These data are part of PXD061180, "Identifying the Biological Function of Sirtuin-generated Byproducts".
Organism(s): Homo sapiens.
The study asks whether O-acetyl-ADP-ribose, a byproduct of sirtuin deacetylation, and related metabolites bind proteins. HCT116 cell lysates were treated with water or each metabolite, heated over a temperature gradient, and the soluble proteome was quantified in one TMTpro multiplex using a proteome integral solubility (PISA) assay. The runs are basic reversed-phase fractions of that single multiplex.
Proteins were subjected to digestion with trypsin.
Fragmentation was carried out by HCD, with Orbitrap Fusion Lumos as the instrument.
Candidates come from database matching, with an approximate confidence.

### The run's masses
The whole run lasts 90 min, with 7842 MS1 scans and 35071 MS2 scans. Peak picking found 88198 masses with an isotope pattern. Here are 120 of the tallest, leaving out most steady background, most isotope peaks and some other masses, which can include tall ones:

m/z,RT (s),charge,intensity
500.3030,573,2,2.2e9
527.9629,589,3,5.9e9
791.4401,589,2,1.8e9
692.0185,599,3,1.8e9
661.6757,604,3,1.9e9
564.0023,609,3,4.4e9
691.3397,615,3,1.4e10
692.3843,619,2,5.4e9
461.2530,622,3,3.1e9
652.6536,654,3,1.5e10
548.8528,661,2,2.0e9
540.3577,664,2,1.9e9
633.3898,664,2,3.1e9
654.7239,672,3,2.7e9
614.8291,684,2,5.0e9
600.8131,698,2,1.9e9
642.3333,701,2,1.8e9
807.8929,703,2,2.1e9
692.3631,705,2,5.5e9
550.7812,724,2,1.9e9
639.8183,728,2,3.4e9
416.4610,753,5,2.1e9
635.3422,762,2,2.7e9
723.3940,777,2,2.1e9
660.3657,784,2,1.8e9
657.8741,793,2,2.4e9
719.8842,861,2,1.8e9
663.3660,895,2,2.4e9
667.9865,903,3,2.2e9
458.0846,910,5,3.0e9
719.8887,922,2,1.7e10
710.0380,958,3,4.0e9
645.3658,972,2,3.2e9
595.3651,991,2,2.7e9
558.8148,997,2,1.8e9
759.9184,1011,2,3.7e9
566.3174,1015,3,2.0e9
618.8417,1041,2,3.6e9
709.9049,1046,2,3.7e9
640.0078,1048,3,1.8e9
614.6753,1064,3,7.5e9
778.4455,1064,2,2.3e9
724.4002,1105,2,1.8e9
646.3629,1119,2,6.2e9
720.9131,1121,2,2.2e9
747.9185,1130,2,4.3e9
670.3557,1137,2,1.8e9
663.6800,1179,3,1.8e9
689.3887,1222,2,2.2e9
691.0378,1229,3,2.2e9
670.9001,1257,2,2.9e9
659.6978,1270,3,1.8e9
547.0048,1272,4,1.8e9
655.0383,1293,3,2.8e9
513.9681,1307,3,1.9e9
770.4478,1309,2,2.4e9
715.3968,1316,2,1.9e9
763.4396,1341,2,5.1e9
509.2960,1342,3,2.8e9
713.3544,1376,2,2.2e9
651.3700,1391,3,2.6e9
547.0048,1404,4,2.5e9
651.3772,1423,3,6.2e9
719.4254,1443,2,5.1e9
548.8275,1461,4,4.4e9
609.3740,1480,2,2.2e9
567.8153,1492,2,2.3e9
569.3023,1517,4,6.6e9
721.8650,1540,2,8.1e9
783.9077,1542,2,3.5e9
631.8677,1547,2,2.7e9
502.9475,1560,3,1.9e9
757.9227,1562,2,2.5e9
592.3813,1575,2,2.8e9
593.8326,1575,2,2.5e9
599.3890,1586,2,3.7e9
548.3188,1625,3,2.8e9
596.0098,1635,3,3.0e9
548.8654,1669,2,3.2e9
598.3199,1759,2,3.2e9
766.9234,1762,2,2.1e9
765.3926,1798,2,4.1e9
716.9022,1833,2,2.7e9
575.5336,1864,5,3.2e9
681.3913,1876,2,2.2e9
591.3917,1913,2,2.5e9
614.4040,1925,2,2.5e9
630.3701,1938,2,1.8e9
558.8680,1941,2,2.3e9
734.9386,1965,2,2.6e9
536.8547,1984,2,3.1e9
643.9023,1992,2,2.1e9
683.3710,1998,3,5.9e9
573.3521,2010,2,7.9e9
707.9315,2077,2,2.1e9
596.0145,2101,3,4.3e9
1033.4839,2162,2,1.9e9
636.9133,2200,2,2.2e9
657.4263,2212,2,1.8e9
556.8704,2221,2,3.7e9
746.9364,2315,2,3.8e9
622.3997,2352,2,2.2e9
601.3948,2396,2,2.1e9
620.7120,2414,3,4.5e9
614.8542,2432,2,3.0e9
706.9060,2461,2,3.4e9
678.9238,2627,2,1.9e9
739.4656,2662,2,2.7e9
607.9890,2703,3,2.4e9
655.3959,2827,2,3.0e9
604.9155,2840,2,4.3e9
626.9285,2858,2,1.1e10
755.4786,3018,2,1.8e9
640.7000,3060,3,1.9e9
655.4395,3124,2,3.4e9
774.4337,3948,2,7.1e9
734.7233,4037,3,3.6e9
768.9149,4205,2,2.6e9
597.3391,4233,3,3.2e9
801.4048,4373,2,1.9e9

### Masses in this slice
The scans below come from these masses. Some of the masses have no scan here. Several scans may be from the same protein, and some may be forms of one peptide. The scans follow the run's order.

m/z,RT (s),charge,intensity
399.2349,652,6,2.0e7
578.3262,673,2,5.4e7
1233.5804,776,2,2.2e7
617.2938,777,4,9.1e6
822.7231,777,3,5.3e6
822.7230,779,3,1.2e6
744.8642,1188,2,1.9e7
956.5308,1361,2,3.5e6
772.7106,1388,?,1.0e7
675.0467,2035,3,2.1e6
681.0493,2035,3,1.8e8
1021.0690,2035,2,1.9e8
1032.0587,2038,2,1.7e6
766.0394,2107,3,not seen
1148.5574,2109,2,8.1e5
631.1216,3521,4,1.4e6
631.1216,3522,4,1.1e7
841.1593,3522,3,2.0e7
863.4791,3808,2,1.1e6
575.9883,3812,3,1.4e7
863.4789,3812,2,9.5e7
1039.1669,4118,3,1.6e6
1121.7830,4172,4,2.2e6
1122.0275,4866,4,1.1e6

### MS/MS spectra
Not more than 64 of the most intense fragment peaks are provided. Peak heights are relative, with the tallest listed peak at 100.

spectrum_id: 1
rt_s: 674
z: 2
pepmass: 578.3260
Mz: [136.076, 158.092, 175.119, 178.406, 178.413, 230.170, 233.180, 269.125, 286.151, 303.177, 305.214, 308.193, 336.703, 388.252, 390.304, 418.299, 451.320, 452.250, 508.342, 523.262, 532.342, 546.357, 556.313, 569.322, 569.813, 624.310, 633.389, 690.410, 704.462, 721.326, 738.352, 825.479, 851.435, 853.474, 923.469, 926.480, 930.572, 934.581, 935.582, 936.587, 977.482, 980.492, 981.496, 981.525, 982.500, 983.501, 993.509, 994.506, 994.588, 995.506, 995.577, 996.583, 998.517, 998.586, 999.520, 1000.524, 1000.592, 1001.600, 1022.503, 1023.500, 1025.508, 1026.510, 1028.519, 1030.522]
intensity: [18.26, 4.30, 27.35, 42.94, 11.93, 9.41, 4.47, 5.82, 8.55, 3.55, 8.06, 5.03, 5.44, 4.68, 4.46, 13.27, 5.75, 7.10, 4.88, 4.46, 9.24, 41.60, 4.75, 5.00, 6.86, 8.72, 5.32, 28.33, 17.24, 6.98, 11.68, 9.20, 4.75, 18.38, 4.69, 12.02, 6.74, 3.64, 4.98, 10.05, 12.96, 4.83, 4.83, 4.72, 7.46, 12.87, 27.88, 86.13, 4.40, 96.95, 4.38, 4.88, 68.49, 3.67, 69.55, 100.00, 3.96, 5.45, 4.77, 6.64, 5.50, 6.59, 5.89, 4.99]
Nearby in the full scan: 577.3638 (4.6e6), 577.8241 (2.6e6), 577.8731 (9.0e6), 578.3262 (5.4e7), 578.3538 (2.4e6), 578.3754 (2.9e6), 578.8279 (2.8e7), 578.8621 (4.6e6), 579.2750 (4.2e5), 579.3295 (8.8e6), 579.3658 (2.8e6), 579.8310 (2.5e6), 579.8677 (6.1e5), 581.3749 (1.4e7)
Peptide: [+304.2071]-LNTGYQR (very high, 99%)
Peak assignments: y1+ 175.119, y2+ 303.177, y4+ 523.262, y5+ 624.310, y6+ 738.352, b1+ 418.299, b2+ 532.342, b3+ 633.389, b4+ 690.410, b5+ 853.474, b6+ 981.525, y1-NH3+ 158.092, y2-NH3+ 286.151, y6-NH3+ 721.326, a1+ 390.304, a5+ 825.479, prec-H2O++ 569.322, prec-NH3++ 569.813, immonium Y 136.076, intact tag 305.214

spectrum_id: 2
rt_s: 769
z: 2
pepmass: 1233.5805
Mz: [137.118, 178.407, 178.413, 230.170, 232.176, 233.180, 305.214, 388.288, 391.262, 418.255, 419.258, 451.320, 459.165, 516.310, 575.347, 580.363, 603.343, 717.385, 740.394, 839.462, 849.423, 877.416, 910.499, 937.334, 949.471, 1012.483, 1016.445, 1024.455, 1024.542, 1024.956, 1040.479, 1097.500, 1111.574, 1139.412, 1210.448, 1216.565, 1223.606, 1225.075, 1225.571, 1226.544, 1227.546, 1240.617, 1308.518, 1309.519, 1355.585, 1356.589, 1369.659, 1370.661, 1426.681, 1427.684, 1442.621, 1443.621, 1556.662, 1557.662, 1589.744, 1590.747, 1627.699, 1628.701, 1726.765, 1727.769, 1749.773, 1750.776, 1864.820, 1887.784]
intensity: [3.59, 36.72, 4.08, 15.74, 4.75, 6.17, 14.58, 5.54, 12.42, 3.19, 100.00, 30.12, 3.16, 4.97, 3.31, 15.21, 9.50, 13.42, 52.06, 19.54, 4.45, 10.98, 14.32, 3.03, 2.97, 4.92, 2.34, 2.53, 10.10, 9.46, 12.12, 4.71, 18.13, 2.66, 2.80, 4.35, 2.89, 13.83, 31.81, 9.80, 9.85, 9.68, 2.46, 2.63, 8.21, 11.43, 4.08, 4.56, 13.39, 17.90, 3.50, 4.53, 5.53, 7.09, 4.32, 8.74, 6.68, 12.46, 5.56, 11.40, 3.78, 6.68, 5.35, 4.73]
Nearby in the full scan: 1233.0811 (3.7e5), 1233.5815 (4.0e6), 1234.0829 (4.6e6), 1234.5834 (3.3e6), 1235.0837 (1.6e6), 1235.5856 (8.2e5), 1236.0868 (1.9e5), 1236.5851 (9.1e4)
Peptide: [+304.2071]-NPSNC[+57.0215]YGEESNAVC[+57.0215]EK[+304.2071] (very high, 99%)
Peak assignments: y1+ 451.320, y2+ 580.363, y3+ 740.394, y4+ 839.462, y5+ 910.499, y6+ 1024.542, y7+ 1111.574, y8+ 1240.617, y9+ 1369.659, y10+ 1426.681, y11+ 1589.744, y12+ 1749.773, y15++ 1024.455, b1+ 419.258, b2+ 516.310, b3+ 603.343, b4+ 717.385, b5+ 877.416, b6+ 1040.479, b7+ 1097.500, b8+ 1226.544, b9+ 1355.585, b10+ 1442.621, b11+ 1556.662, b12+ 1627.699, b13+ 1726.765, a1+ 391.262, a3+ 575.347, a5+ 849.423, a6+ 1012.483, prec-NH3++ 1225.075, int PSNC[+57.0215] 459.165, intact tag 305.214, prec-NH3++ iso1 1225.571, b8+ iso1 1227.546, b9+ iso1 1356.589, y9+ iso1 1370.661, y10+ iso1 1427.684, b10+ iso1 1443.621, b11+ iso1 1557.662, b12+ iso1 1628.701, b13+ iso1 1727.769, y12+ iso1 1750.776

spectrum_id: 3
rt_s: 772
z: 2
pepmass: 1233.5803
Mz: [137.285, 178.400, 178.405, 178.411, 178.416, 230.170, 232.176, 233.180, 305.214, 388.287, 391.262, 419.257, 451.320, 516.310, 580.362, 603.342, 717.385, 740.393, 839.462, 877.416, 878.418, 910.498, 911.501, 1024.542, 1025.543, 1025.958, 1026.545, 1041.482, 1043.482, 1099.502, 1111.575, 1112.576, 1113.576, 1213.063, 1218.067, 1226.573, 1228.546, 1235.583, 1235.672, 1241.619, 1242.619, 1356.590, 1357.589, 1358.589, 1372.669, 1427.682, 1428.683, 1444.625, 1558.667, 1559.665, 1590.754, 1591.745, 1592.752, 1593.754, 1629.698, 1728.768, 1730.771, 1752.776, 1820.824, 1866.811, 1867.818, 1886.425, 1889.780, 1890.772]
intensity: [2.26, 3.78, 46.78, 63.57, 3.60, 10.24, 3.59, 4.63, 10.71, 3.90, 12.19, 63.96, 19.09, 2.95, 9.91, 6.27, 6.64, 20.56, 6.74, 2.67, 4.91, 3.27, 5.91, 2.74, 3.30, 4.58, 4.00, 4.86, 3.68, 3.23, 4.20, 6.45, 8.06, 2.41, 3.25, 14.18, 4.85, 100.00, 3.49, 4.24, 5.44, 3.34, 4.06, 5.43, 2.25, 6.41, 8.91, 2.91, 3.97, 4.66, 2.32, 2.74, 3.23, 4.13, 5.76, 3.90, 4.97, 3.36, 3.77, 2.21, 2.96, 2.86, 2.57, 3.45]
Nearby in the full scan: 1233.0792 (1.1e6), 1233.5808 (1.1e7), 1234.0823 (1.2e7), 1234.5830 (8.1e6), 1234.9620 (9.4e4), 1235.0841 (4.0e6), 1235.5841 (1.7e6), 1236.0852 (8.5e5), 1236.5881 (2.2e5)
The same precursor as scan 2 and at about the same time. Recurring here: that scan's b5+, y1+, y2+, y3+, y4+, y5+, y6+ and y7+.
Peptide: [+304.2071]-NPSNC[+57.0215]YGEESNAVC[+57.0215]EK[+304.2071] (very high, 99%)
Peak assignments: y1+ 451.320, y2+ 580.362, y3+ 740.393, y4+ 839.462, y5+ 910.498, y6+ 1024.542, y7+ 1111.575, b1+ 419.257, b2+ 516.310, b3+ 603.342, b4+ 717.385, b5+ 877.416, a1+ 391.262, intact tag 305.214, y6+ iso1 1025.543, y6+ iso2 1026.545

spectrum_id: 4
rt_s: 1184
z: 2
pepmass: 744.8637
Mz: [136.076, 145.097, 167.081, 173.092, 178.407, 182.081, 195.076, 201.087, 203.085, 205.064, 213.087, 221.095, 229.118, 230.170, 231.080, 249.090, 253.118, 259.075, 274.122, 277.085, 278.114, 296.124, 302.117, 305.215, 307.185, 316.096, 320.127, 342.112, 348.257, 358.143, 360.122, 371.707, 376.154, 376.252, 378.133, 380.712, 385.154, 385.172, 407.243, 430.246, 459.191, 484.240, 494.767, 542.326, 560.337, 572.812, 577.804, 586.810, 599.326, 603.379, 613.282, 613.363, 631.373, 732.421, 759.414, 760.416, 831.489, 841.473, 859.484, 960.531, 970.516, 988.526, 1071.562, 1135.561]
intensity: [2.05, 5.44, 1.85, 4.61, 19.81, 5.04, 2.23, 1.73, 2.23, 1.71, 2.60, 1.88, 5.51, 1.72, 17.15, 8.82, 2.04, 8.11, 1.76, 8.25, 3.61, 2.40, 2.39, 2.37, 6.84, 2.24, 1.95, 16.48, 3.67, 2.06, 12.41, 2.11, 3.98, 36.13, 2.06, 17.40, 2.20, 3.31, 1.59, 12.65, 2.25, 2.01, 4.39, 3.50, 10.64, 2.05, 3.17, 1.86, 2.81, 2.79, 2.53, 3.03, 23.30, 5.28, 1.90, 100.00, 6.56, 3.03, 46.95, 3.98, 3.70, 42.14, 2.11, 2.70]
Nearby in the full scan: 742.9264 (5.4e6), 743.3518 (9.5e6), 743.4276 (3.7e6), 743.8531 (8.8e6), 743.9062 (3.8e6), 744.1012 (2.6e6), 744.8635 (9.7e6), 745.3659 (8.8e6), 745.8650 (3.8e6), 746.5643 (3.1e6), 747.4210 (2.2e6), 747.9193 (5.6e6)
Peptide: [+304.2071]-APSAEVEM[+15.9949]TAY (very high, 99%)
Peak assignments: y1+ 182.081, y2+ 253.118, b1+ 376.252, b3+ 560.337, b4+ 631.373, b5+ 760.416, b6+ 859.484, b7+ 988.526, b8+ 1135.561, b3-H2O+ 542.326, b4-H2O+ 613.363, b6-H2O+ 841.473, b7-H2O+ 970.516, b8-CH4SO+ 1071.562, a1+ 348.257, a4+ 603.379, a5+ 732.421, a6+ 831.489, a7+ 960.531, int TA-CO 145.097, int TA 173.092, int AE 201.087, int M[+15.9949]T-CO 221.095, int EV 229.118, int M[+15.9949]T-H2O 231.080, int M[+15.9949]T 249.090, int EM[+15.9949]-H2O 259.075, int EM[+15.9949] 277.085, int M[+15.9949]TA-H2O 302.117, int M[+15.9949]TA 320.127, int VEM[+15.9949]-H2O 358.143, int EM[+15.9949]T-H2O 360.122, int VEM[+15.9949] 376.154, int EM[+15.9949]T 378.133, int PSAE 385.172, int PSAEV 484.240, int PSAEVE 613.282, immonium Y 136.076, intact tag 305.215

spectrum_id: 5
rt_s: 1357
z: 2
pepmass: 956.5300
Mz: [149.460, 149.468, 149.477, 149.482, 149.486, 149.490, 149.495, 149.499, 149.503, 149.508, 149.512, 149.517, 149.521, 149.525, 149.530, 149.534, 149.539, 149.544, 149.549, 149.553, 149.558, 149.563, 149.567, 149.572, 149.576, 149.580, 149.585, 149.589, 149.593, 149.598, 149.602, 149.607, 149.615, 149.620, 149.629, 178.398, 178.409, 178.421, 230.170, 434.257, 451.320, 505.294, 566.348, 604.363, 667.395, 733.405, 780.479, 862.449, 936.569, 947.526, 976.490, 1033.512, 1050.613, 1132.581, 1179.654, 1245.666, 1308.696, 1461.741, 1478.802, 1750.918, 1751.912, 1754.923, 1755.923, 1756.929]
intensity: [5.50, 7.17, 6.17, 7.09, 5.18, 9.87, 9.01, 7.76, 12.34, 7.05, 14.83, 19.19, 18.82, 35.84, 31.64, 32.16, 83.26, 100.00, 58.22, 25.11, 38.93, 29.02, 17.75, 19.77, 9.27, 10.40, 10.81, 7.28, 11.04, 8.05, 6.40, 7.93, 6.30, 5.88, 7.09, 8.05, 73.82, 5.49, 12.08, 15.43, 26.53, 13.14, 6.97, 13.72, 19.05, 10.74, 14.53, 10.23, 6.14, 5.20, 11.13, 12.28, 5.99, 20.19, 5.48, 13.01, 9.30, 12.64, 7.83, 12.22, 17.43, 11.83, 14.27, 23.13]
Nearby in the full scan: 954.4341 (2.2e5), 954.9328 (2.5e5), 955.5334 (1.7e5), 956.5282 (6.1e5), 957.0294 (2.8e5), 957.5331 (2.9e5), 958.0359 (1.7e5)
Peptide: [+304.2071]-EAVEENGVITDK[+304.2071] (very high, 99%)
Peak assignments: y1+ 451.320, y2+ 566.348, y3+ 667.395, y4+ 780.479, y6+ 936.569, y7+ 1050.613, y8+ 1179.654, y9+ 1308.696, y11+ 1478.802, b1+ 434.257, b2+ 505.294, b3+ 604.363, b4+ 733.405, b5+ 862.449, b6+ 976.490, b7+ 1033.512, b8+ 1132.581, b9+ 1245.666, b11+ 1461.741, prec-H2O++ 947.526

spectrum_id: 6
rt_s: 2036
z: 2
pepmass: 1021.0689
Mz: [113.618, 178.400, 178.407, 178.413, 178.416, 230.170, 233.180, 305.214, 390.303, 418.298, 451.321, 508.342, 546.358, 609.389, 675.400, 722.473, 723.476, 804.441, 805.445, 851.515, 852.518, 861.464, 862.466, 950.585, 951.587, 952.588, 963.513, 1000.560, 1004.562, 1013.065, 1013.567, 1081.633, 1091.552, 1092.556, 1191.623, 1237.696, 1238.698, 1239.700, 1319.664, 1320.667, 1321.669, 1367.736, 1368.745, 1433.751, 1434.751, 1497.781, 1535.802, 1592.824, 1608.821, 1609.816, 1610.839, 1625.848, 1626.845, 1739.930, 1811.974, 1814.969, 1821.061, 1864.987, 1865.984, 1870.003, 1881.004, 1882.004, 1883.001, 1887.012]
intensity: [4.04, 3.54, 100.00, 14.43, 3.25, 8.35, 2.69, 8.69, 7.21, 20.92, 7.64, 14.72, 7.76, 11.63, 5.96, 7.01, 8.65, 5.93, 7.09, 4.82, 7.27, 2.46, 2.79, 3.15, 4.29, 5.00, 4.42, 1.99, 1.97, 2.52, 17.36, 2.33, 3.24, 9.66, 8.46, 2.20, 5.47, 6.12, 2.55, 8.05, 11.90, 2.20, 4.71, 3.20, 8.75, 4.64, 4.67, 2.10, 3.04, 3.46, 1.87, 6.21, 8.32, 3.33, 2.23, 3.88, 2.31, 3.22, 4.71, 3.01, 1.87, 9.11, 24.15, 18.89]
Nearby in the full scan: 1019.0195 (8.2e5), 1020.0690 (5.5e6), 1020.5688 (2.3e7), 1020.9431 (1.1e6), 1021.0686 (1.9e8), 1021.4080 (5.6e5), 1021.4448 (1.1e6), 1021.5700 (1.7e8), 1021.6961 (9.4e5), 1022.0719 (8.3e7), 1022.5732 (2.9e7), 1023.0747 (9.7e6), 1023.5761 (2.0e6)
Peptide: [+304.2071]-IQEEGTEVELTGK[+304.2071] (very high, 99%)
Peak assignments: y1+ 451.321, y2+ 508.342, y3+ 609.389, y4+ 722.473, y5+ 851.515, y6+ 950.585, y9+ 1237.696, b1+ 418.298, b2+ 546.358, b3+ 675.400, b4+ 804.441, b5+ 861.464, b7+ 1091.552, b9+ 1319.664, a1+ 390.303, intact tag 305.214

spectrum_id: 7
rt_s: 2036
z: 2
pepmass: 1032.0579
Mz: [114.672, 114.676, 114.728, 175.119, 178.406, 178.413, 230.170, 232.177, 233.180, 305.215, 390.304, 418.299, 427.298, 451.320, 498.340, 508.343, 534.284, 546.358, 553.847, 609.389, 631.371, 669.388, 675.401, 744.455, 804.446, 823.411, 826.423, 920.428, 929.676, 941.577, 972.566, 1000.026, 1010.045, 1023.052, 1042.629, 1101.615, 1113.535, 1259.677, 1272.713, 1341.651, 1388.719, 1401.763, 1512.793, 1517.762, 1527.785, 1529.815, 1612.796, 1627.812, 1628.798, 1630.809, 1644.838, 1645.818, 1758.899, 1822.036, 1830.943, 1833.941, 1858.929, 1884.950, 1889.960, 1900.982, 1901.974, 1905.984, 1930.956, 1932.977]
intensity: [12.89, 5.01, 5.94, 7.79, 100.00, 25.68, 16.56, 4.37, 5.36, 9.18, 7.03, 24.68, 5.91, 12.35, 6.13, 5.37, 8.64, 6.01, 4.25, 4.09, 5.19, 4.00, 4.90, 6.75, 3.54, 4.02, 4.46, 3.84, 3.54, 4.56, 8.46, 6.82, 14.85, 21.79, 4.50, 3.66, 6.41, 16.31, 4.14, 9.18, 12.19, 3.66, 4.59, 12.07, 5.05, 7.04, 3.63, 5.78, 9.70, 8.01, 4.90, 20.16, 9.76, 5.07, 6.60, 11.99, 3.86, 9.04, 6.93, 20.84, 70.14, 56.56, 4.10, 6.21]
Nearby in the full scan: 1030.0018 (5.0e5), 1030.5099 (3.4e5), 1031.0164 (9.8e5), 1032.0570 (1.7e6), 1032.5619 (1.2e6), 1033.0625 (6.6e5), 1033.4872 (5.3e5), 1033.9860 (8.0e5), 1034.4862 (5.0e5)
Against scan 6, the neutral mass is about 21.98 Da heavier. The peaks in common include scan 6's b1+, b2+, b3+, b4+, y1+, y2+ and y3+. Moved by the same mass: scan 6's b9+ to 1341.651, y6+ to 972.566, y9+ to 1259.677.
Peptide: [+304.2071]-IQEEGTEVELTGK[+304.2071] and a sodium ion in place of a proton (+21.982 Da), position not fixed by the fragments (high, 90%)
Peak assignments: y1+ 451.320, y2+ 508.343, y3+ 609.389, y6+ 972.566, y7+ 1101.615, y9+ 1259.677, y10+ 1388.719, y11+ 1517.762, y12+ 1645.818, y12++ 823.411, b1+ 418.299, b2+ 546.358, b3+ 675.401, b4+ 804.446, b9+ 1341.651, b12+ 1612.796, y12-H2O+ 1627.812, y12-NH3+ 1628.798, a1+ 390.304, prec-H2O++ 1023.052, intact tag 305.215

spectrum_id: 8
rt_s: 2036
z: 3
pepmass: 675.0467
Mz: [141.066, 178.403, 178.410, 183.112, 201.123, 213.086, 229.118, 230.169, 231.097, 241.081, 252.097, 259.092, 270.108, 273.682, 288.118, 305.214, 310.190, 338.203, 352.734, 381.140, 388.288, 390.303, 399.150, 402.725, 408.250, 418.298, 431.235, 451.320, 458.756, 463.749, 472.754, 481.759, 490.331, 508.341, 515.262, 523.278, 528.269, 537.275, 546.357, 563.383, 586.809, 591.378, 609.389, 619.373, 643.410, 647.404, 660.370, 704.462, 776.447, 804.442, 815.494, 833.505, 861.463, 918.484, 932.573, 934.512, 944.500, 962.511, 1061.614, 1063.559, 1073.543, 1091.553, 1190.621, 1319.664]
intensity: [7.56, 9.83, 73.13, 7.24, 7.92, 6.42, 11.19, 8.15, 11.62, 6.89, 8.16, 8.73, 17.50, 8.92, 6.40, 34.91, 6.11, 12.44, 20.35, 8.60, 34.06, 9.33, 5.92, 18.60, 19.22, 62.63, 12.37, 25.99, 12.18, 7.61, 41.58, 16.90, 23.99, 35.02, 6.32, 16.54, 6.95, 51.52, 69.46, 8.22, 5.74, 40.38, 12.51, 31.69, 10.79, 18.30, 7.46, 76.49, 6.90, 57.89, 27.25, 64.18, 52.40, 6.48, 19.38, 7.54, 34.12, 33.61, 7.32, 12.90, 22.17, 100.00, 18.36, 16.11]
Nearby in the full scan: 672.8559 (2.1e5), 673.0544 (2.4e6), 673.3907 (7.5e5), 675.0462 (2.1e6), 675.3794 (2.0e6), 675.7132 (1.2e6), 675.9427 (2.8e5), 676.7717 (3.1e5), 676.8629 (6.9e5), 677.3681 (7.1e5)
Against scan 6, this peptide measures about 18.00 Da lighter. The peaks in common include that scan's b1+, b2+, b4+, b5+, b7+, b9+, y1+ and y2+. Moved by the same mass: scan 6's y3+ to 591.378, y4+ to 704.462, y5+ to 833.505, y6+ to 932.573.
Peptide: [+304.2071]-IQEEGTEVELT[-18.0106]GK[+304.2071] (high, 90%)
Peak assignments: y1+ 451.320, y2+ 508.341, y3+ 591.378, y4+ 704.462, y4++ 352.734, y5+ 833.505, y6+ 932.573, y7+ 1061.614, b1+ 418.298, b2+ 546.357, b4+ 804.442, b5+ 861.463, b6+ 962.511, b7+ 1091.553, b8+ 1190.621, b9+ 1319.664, y2-H2O+ 490.331, y5-H2O+ 815.494, y5-H2O++ 408.250, b6-H2O+ 944.500, b7-H2O+ 1073.543, a1+ 390.303, a3+ 647.404, a4+ 776.447, a6+ 934.512, a7+ 1063.559, int T[-18.0106]G 141.066, int EV-CO 201.123, int TE-H2O 213.086, int EV 229.118, int TE 231.097, int EE-H2O 241.081, int EE 259.092, int EGT-H2O 270.108, int EGT 288.118, intact tag 305.214

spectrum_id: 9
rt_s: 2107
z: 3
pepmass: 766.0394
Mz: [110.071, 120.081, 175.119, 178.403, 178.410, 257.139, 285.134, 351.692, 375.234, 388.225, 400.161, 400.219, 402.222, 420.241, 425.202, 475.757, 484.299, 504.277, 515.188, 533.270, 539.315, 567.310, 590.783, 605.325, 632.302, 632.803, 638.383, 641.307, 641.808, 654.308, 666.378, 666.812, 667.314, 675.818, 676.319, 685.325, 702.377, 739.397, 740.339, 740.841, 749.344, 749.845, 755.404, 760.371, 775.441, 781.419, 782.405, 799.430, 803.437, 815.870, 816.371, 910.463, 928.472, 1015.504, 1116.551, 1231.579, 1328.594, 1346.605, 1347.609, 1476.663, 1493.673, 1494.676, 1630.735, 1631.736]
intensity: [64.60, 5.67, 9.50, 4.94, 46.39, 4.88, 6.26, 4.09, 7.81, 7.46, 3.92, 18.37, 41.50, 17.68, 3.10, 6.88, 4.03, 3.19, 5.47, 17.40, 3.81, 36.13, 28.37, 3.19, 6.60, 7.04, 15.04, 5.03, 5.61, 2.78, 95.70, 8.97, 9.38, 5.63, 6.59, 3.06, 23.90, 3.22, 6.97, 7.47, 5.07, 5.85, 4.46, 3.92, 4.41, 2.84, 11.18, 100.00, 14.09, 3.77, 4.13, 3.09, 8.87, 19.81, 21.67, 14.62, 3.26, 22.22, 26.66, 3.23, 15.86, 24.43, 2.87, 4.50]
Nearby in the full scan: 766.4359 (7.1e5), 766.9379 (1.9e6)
Peptide: [+304.2071]-DFVHFDDTSEPPTETVR (very high, 99%)
Peak assignments: y1+ 175.119, y3+ 375.234, y4+ 504.277, y5+ 605.325, y6+ 702.377, y6++ 351.692, y7+ 799.430, y7++ 400.219, y8+ 928.472, y9+ 1015.504, y10+ 1116.551, y11+ 1231.579, y12+ 1346.605, y13+ 1493.673, y14+ 1630.735, y14++ 815.870, b1+ 420.241, b2+ 567.310, b3+ 666.378, b4+ 803.437, b4++ 402.222, b5++ 475.757, b6++ 533.270, b7++ 590.783, b8++ 641.307, b10++ 749.344, y7-H2O+ 781.419, y7-NH3+ 782.405, y8-H2O+ 910.463, y12-H2O+ 1328.594, b8-H2O++ 632.302, b9-H2O++ 675.818, b10-H2O++ 740.339, a2+ 539.315, a3+ 638.383, a4+ 775.441, prec-NH3+++ 760.371, int HF-CO 257.139, int HF 285.134, int HFD 400.161, int EPPT 425.202, int HFDD 515.188, immonium H 110.071, immonium F 120.081, b8-H2O++ iso1 632.803, b8++ iso1 641.808, b9-H2O++ iso1 676.319, b10-H2O++ iso1 740.841, b10++ iso1 749.845, y14++ iso1 816.371, y12+ iso1 1347.609, y13+ iso1 1494.676, y14+ iso1 1631.736

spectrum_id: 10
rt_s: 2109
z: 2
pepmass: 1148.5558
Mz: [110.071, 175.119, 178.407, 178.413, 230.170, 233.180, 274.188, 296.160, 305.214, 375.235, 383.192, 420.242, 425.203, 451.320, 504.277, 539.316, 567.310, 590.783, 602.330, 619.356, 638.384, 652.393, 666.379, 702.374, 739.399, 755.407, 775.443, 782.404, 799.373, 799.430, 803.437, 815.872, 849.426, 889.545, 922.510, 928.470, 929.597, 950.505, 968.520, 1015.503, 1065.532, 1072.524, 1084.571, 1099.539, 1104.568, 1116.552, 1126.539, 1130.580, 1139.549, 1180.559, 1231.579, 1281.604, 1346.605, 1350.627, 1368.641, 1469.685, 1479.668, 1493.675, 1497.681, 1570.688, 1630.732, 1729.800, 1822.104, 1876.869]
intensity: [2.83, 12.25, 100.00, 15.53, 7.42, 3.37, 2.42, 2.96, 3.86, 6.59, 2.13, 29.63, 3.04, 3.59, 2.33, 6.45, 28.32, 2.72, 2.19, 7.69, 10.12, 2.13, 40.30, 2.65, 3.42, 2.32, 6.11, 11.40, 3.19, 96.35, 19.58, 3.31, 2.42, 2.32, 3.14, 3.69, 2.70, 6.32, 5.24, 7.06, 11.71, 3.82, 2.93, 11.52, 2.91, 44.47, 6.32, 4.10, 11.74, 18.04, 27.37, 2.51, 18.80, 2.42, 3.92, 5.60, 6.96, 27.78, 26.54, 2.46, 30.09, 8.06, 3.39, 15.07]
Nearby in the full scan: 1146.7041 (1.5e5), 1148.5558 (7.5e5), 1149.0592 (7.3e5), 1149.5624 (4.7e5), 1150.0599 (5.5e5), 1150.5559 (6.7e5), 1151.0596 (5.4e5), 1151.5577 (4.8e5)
The same neutral mass as scan 9, in a different charge state and at about the same time. Shared peaks include that scan's y8+, y9+, y10+, y11+, y12+, y13+, y14+ and y14++.
Peptide: [+304.2071]-DFVHFDDTSEPPTETVR (very high, 99%)
Peak assignments: y1+ 175.119, y2+ 274.188, y3+ 375.235, y4+ 504.277, y6+ 702.374, y7+ 799.430, y8+ 928.470, y9+ 1015.503, y10+ 1116.552, y11+ 1231.579, y12+ 1346.605, y13+ 1493.675, y14+ 1630.732, y14++ 815.872, y15+ 1729.800, y16+ 1876.869, b1+ 420.242, b2+ 567.310, b3+ 666.379, b4+ 803.437, b5+ 950.505, b6+ 1065.532, b7+ 1180.559, b8+ 1281.604, b9+ 1368.641, b10+ 1497.681, y7-NH3+ 782.404, b9-H2O+ 1350.627, b10-H2O+ 1479.668, a2+ 539.316, a3+ 638.384, a4+ 775.443, a5+ 922.510, a10+ 1469.685, prec-H2O++ 1139.549, int PPT 296.160, int EPPT 425.203, immonium H 110.071, intact tag 305.214

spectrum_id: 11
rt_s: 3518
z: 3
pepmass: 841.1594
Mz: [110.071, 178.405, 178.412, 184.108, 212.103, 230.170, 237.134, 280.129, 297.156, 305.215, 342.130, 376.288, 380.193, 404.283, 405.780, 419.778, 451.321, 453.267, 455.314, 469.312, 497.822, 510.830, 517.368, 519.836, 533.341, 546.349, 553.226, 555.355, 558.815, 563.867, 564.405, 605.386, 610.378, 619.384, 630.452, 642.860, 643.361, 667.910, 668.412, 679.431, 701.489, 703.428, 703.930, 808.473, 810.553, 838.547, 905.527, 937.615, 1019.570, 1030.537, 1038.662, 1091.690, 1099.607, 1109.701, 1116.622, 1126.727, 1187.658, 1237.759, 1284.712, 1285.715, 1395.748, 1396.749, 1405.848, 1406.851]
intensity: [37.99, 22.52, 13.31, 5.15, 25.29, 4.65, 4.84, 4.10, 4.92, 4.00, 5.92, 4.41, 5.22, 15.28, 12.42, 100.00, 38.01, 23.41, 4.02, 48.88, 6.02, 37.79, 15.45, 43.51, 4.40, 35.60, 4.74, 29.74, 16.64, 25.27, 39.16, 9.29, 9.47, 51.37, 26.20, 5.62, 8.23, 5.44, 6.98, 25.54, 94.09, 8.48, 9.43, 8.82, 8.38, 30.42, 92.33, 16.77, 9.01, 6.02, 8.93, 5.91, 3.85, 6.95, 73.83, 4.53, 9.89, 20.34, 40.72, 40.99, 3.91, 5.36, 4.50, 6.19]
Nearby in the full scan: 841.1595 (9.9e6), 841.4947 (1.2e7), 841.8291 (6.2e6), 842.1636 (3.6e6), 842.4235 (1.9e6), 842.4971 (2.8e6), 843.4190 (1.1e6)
Peptide: [+304.2071]-VILAHVTAQPAPNPEDLK[+304.2071] (very high, 99%)
Peak assignments: y1+ 451.321, y2+ 564.405, y3+ 679.431, y4+ 808.473, y5+ 905.527, y5++ 453.267, y6+ 1019.570, y7+ 1116.622, y7++ 558.815, y8+ 1187.658, y9+ 1284.712, y9++ 642.860, b1+ 404.283, b2+ 517.368, b3+ 630.452, b4+ 701.489, b5+ 838.547, b5++ 419.778, b6+ 937.615, b6++ 469.312, b7+ 1038.662, b7++ 519.836, b8+ 1109.701, b8++ 555.355, b9+ 1237.759, b9++ 619.384, b10++ 667.910, b11+ 1405.848, b11++ 703.428, y10-NH3+ 1395.748, b7-H2O++ 510.830, b8-H2O+ 1091.690, b8-H2O++ 546.349, b9-H2O++ 610.378, a1+ 376.288, a5+ 810.553, int PN-CO 184.108, int PN 212.103, int HV 237.134, int AQP 297.156, int PED 342.130, int PAPN 380.193, int PNPED 553.226, immonium H 110.071, intact tag 305.215, y9++ iso1 643.361, b10++ iso1 668.412, b11++ iso1 703.930, y9+ iso1 1285.715, y10-NH3+ iso1 1396.749, b11+ iso1 1406.851

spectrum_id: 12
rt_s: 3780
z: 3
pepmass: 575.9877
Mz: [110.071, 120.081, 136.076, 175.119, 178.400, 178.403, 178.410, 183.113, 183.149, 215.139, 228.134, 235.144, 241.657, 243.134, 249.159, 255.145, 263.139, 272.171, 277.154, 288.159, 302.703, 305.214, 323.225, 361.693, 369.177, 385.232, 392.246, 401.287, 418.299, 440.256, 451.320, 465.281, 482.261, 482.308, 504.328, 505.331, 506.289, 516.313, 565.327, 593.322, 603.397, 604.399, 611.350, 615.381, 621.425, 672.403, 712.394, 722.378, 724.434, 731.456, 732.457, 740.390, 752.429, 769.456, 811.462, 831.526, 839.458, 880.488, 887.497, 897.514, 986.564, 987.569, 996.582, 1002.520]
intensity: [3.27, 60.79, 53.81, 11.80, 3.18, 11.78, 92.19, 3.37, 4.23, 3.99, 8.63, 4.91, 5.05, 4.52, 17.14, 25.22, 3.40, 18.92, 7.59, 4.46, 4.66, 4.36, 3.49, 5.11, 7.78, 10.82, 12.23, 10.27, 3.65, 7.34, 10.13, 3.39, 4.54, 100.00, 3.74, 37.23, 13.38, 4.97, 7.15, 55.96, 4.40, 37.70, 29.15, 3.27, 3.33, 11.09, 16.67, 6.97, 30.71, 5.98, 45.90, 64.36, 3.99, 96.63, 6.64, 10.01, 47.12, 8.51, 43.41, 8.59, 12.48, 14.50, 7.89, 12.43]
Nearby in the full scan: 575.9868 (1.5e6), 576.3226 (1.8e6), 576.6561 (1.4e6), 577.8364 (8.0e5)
Peptide: [+304.2071]-SNSFVYLEPLPR (very high, 99%)
Peak assignments: y1+ 175.119, y2+ 272.171, y4+ 482.308, y4++ 241.657, y5+ 611.350, y6+ 724.434, y7+ 887.497, y8+ 986.564, b1+ 392.246, b2+ 506.289, b3+ 593.322, b4+ 740.390, b5+ 839.458, b6+ 1002.520, y2-NH3+ 255.145, y4-NH3+ 465.281, b4-H2O+ 722.378, a3+ 565.327, a4+ 712.394, a5+ 811.462, int LE-CO 215.139, int VY-CO 235.144, int LE 243.134, int YL-CO 249.159, int VY 263.139, int YL 277.154, immonium F 120.081, immonium Y 136.076, intact tag 305.214, y8+ iso1 987.569

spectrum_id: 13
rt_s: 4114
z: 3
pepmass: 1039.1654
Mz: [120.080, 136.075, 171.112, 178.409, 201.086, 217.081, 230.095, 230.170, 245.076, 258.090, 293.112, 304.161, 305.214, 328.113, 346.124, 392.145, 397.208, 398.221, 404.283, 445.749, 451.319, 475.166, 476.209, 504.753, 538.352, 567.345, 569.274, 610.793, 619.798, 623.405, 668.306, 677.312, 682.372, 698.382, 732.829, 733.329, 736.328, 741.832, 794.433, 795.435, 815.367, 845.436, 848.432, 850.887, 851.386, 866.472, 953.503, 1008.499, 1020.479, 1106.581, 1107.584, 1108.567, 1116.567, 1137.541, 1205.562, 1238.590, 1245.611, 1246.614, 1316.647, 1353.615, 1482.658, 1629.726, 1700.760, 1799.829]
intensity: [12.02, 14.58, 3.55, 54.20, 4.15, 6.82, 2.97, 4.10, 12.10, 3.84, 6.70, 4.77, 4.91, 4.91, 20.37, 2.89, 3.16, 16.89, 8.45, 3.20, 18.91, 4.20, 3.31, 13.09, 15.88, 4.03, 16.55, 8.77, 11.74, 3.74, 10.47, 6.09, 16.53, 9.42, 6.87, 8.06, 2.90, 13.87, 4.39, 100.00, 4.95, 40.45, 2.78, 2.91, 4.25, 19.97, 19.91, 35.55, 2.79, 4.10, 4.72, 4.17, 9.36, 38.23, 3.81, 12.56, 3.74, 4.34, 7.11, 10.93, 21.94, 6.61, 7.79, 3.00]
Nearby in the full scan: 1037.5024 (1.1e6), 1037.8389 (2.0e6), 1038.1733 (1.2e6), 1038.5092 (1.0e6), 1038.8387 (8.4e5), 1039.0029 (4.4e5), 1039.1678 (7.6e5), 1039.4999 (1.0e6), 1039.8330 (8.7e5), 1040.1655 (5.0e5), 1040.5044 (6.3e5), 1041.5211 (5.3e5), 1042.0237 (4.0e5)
Peptide: [+304.2071]-VYDYYETDEFAVAEYSAPC[+57.0215]SK[+304.2071] (very high, 99%)
Peak assignments: y1+ 451.319, y2+ 538.352, y3+ 698.382, y4+ 795.435, y4++ 398.221, y5+ 866.472, y6+ 953.503, y7+ 1116.567, y8+ 1245.611, y9+ 1316.647, b1+ 404.283, b2+ 567.345, b3+ 682.372, b4+ 845.436, b5+ 1008.499, b6+ 1137.541, b7+ 1238.590, b8+ 1353.615, b9+ 1482.658, b10+ 1629.726, b11+ 1700.760, b12+ 1799.829, int AV 171.112, int AE 201.086, int TD 217.081, int PC[+57.0215]-CO 230.095, int DE 245.076, int PC[+57.0215] 258.090, int YE 293.112, int ETD-H2O 328.113, int ETD 346.124, int DEF 392.145, int ETDE 475.166, immonium F 120.080, immonium Y 136.075, intact tag 305.214, y8+ iso1 1246.614

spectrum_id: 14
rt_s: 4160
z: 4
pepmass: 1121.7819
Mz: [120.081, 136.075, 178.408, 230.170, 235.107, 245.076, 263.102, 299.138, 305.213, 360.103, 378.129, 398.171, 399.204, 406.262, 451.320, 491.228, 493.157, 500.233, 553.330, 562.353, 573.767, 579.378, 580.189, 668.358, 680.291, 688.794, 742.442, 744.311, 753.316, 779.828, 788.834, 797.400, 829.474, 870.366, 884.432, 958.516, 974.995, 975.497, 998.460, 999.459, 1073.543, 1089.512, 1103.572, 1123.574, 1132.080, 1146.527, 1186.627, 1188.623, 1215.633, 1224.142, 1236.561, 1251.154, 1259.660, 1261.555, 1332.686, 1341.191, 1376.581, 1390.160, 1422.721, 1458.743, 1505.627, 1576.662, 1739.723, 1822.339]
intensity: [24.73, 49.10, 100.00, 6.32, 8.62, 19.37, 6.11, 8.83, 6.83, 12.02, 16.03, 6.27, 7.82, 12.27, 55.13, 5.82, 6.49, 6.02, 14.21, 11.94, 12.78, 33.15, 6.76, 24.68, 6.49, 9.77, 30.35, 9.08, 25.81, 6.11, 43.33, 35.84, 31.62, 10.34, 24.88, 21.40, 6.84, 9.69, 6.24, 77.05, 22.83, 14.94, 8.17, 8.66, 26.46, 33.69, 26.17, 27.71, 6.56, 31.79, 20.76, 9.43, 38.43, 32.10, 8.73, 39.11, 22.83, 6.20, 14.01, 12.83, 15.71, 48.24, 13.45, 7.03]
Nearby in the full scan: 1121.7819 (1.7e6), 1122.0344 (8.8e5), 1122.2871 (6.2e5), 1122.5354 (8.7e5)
Peptide: [+304.2071]-TFDESDFDDEAYYAALGTRPPINM[+15.9949]EELDESYQK[+304.2071] (very high, 99%)
Peak assignments: y1+ 451.320, y2+ 579.378, y3+ 742.442, y4+ 829.474, y5+ 958.516, y6+ 1073.543, y7+ 1186.627, b1+ 406.262, b2+ 553.330, b3+ 668.358, b4+ 797.400, b5+ 884.432, b6+ 999.459, b7+ 1146.527, b8+ 1261.555, b9+ 1376.581, b10+ 1505.627, b11+ 1576.662, b12+ 1739.723, b19++ 1236.561, b22++ 1390.160, y2-NH3+ 562.353, int AY 235.107, int DE 245.076, int FD 263.102, int DDE 360.103, int DFD 378.129, int AYY 398.171, int DFDD 493.157, immonium F 120.081, immonium Y 136.075, intact tag 305.213

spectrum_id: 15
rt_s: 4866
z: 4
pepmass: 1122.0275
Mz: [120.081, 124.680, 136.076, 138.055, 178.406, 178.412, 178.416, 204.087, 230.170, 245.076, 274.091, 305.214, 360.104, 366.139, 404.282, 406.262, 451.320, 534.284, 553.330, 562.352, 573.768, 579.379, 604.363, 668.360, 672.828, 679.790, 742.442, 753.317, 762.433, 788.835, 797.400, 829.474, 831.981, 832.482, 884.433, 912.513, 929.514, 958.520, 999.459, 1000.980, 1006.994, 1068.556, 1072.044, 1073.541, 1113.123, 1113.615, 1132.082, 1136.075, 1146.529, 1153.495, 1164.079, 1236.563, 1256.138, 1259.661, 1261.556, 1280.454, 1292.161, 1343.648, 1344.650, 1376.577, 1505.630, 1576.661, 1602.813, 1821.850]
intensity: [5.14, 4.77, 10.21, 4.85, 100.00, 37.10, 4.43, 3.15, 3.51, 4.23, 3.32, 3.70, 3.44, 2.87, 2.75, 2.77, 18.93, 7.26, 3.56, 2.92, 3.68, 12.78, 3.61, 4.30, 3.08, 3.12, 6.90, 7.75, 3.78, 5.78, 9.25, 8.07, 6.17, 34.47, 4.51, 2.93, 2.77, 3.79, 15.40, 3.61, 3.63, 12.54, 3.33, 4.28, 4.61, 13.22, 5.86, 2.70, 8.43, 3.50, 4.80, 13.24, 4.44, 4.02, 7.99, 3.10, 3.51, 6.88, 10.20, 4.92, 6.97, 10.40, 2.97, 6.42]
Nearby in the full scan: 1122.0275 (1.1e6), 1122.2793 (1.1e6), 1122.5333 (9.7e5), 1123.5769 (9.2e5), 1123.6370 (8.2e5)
Peptide: [+304.2071]-TFDESDFDDEAYYAALGTRPPINM[+15.9949]EELDESYQK[+304.2071] at M+1 (high, 95%)
Peak assignments: y1+ 451.320, y2+ 579.379, y3+ 742.442, y4+ 829.474, y5+ 958.520, y6+ 1073.541, y14++ 1006.994, y17++ 1164.079, y19++ 1256.138, b1+ 406.262, b2+ 553.330, b3+ 668.360, b4+ 797.400, b5+ 884.433, b6+ 999.459, b7+ 1146.529, b8+ 1261.556, b9+ 1376.577, b10+ 1505.630, b11+ 1576.661, b19++ 1236.563, y2-NH3+ 562.352, y17-CH4SO++ 1132.082, int DDE 360.104, immonium F 120.081, immonium Y 136.076, intact tag 305.214

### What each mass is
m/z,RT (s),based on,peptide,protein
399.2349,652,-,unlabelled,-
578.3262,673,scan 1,[+304.2071]-LNTGYQR,"A2M of Bos taurus, a contaminant"
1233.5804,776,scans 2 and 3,[+304.2071]-NPSNC[+57.0215]YGEESNAVC[+57.0215]EK[+304.2071],"A2M of Bos taurus, a contaminant"
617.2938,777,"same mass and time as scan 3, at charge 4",[+304.2071]-NPSNC[+57.0215]YGEESNAVC[+57.0215]EK[+304.2071],"A2M of Bos taurus, a contaminant"
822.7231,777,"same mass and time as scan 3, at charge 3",[+304.2071]-NPSNC[+57.0215]YGEESNAVC[+57.0215]EK[+304.2071],"A2M of Bos taurus, a contaminant"
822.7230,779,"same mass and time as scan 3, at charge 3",[+304.2071]-NPSNC[+57.0215]YGEESNAVC[+57.0215]EK[+304.2071],"A2M of Bos taurus, a contaminant"
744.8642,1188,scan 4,[+304.2071]-APSAEVEM[+15.9949]TAY,"A2M of Bos taurus, a contaminant"
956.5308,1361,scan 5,[+304.2071]-EAVEENGVITDK[+304.2071],PBK
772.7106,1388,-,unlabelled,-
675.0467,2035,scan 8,[+304.2071]-IQEEGTEVELT[-18.0106]GK[+304.2071],"A2M of Bos taurus, a contaminant"
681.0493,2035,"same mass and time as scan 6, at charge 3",[+304.2071]-IQEEGTEVELTGK[+304.2071],"A2M of Bos taurus, a contaminant"
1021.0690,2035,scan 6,[+304.2071]-IQEEGTEVELTGK[+304.2071],"A2M of Bos taurus, a contaminant"
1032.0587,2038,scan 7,[+304.2071]-IQEEGTEVELTGK[+304.2071] + a sodium ion in place of a proton (+21.982 Da) (site open),"A2M of Bos taurus, a contaminant"
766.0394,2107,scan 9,[+304.2071]-DFVHFDDTSEPPTETVR,"A2M of Bos taurus, a contaminant"
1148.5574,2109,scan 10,[+304.2071]-DFVHFDDTSEPPTETVR,"A2M of Bos taurus, a contaminant"
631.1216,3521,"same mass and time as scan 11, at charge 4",[+304.2071]-VILAHVTAQPAPNPEDLK[+304.2071],"A2M of Bos taurus, a contaminant"
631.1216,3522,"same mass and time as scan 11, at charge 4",[+304.2071]-VILAHVTAQPAPNPEDLK[+304.2071],"A2M of Bos taurus, a contaminant"
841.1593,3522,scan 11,[+304.2071]-VILAHVTAQPAPNPEDLK[+304.2071],"A2M of Bos taurus, a contaminant"
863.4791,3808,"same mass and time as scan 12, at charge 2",[+304.2071]-SNSFVYLEPLPR,"A2M of Bos taurus, a contaminant"
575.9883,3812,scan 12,[+304.2071]-SNSFVYLEPLPR,"A2M of Bos taurus, a contaminant"
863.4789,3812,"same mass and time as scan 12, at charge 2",[+304.2071]-SNSFVYLEPLPR,"A2M of Bos taurus, a contaminant"
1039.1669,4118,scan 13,[+304.2071]-VYDYYETDEFAVAEYSAPC[+57.0215]SK[+304.2071],"A2M of Bos taurus, a contaminant"
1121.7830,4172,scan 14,[+304.2071]-TFDESDFDDEAYYAALGTRPPINM[+15.9949]EELDESYQK[+304.2071],PBK
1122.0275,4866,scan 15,[+304.2071]-TFDESDFDDEAYYAALGTRPPINM[+15.9949]EELDESYQK[+304.2071] at M+1,PBK

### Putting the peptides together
- Scans 1, 2, 3, 4, 6, 7, 8, 9, 10, 11, 12 and 13: 8 peptides of Alpha-2-macroglobulin (A2M, Q7SIH1, Bos taurus), a common contaminant. These scans cover residues 274-289, 326-338, 455-466, 718-734, 1045-1051, 1238-1266 and 1485-1505 of its 1510 residues.
- Scans 5, 14 and 15: 2 peptides of Lymphokine-activated killer T-cell-originated protein kinase (PBK, Q96KB5). These scans cover residues 216-227 and 260-292 of its 322 residues.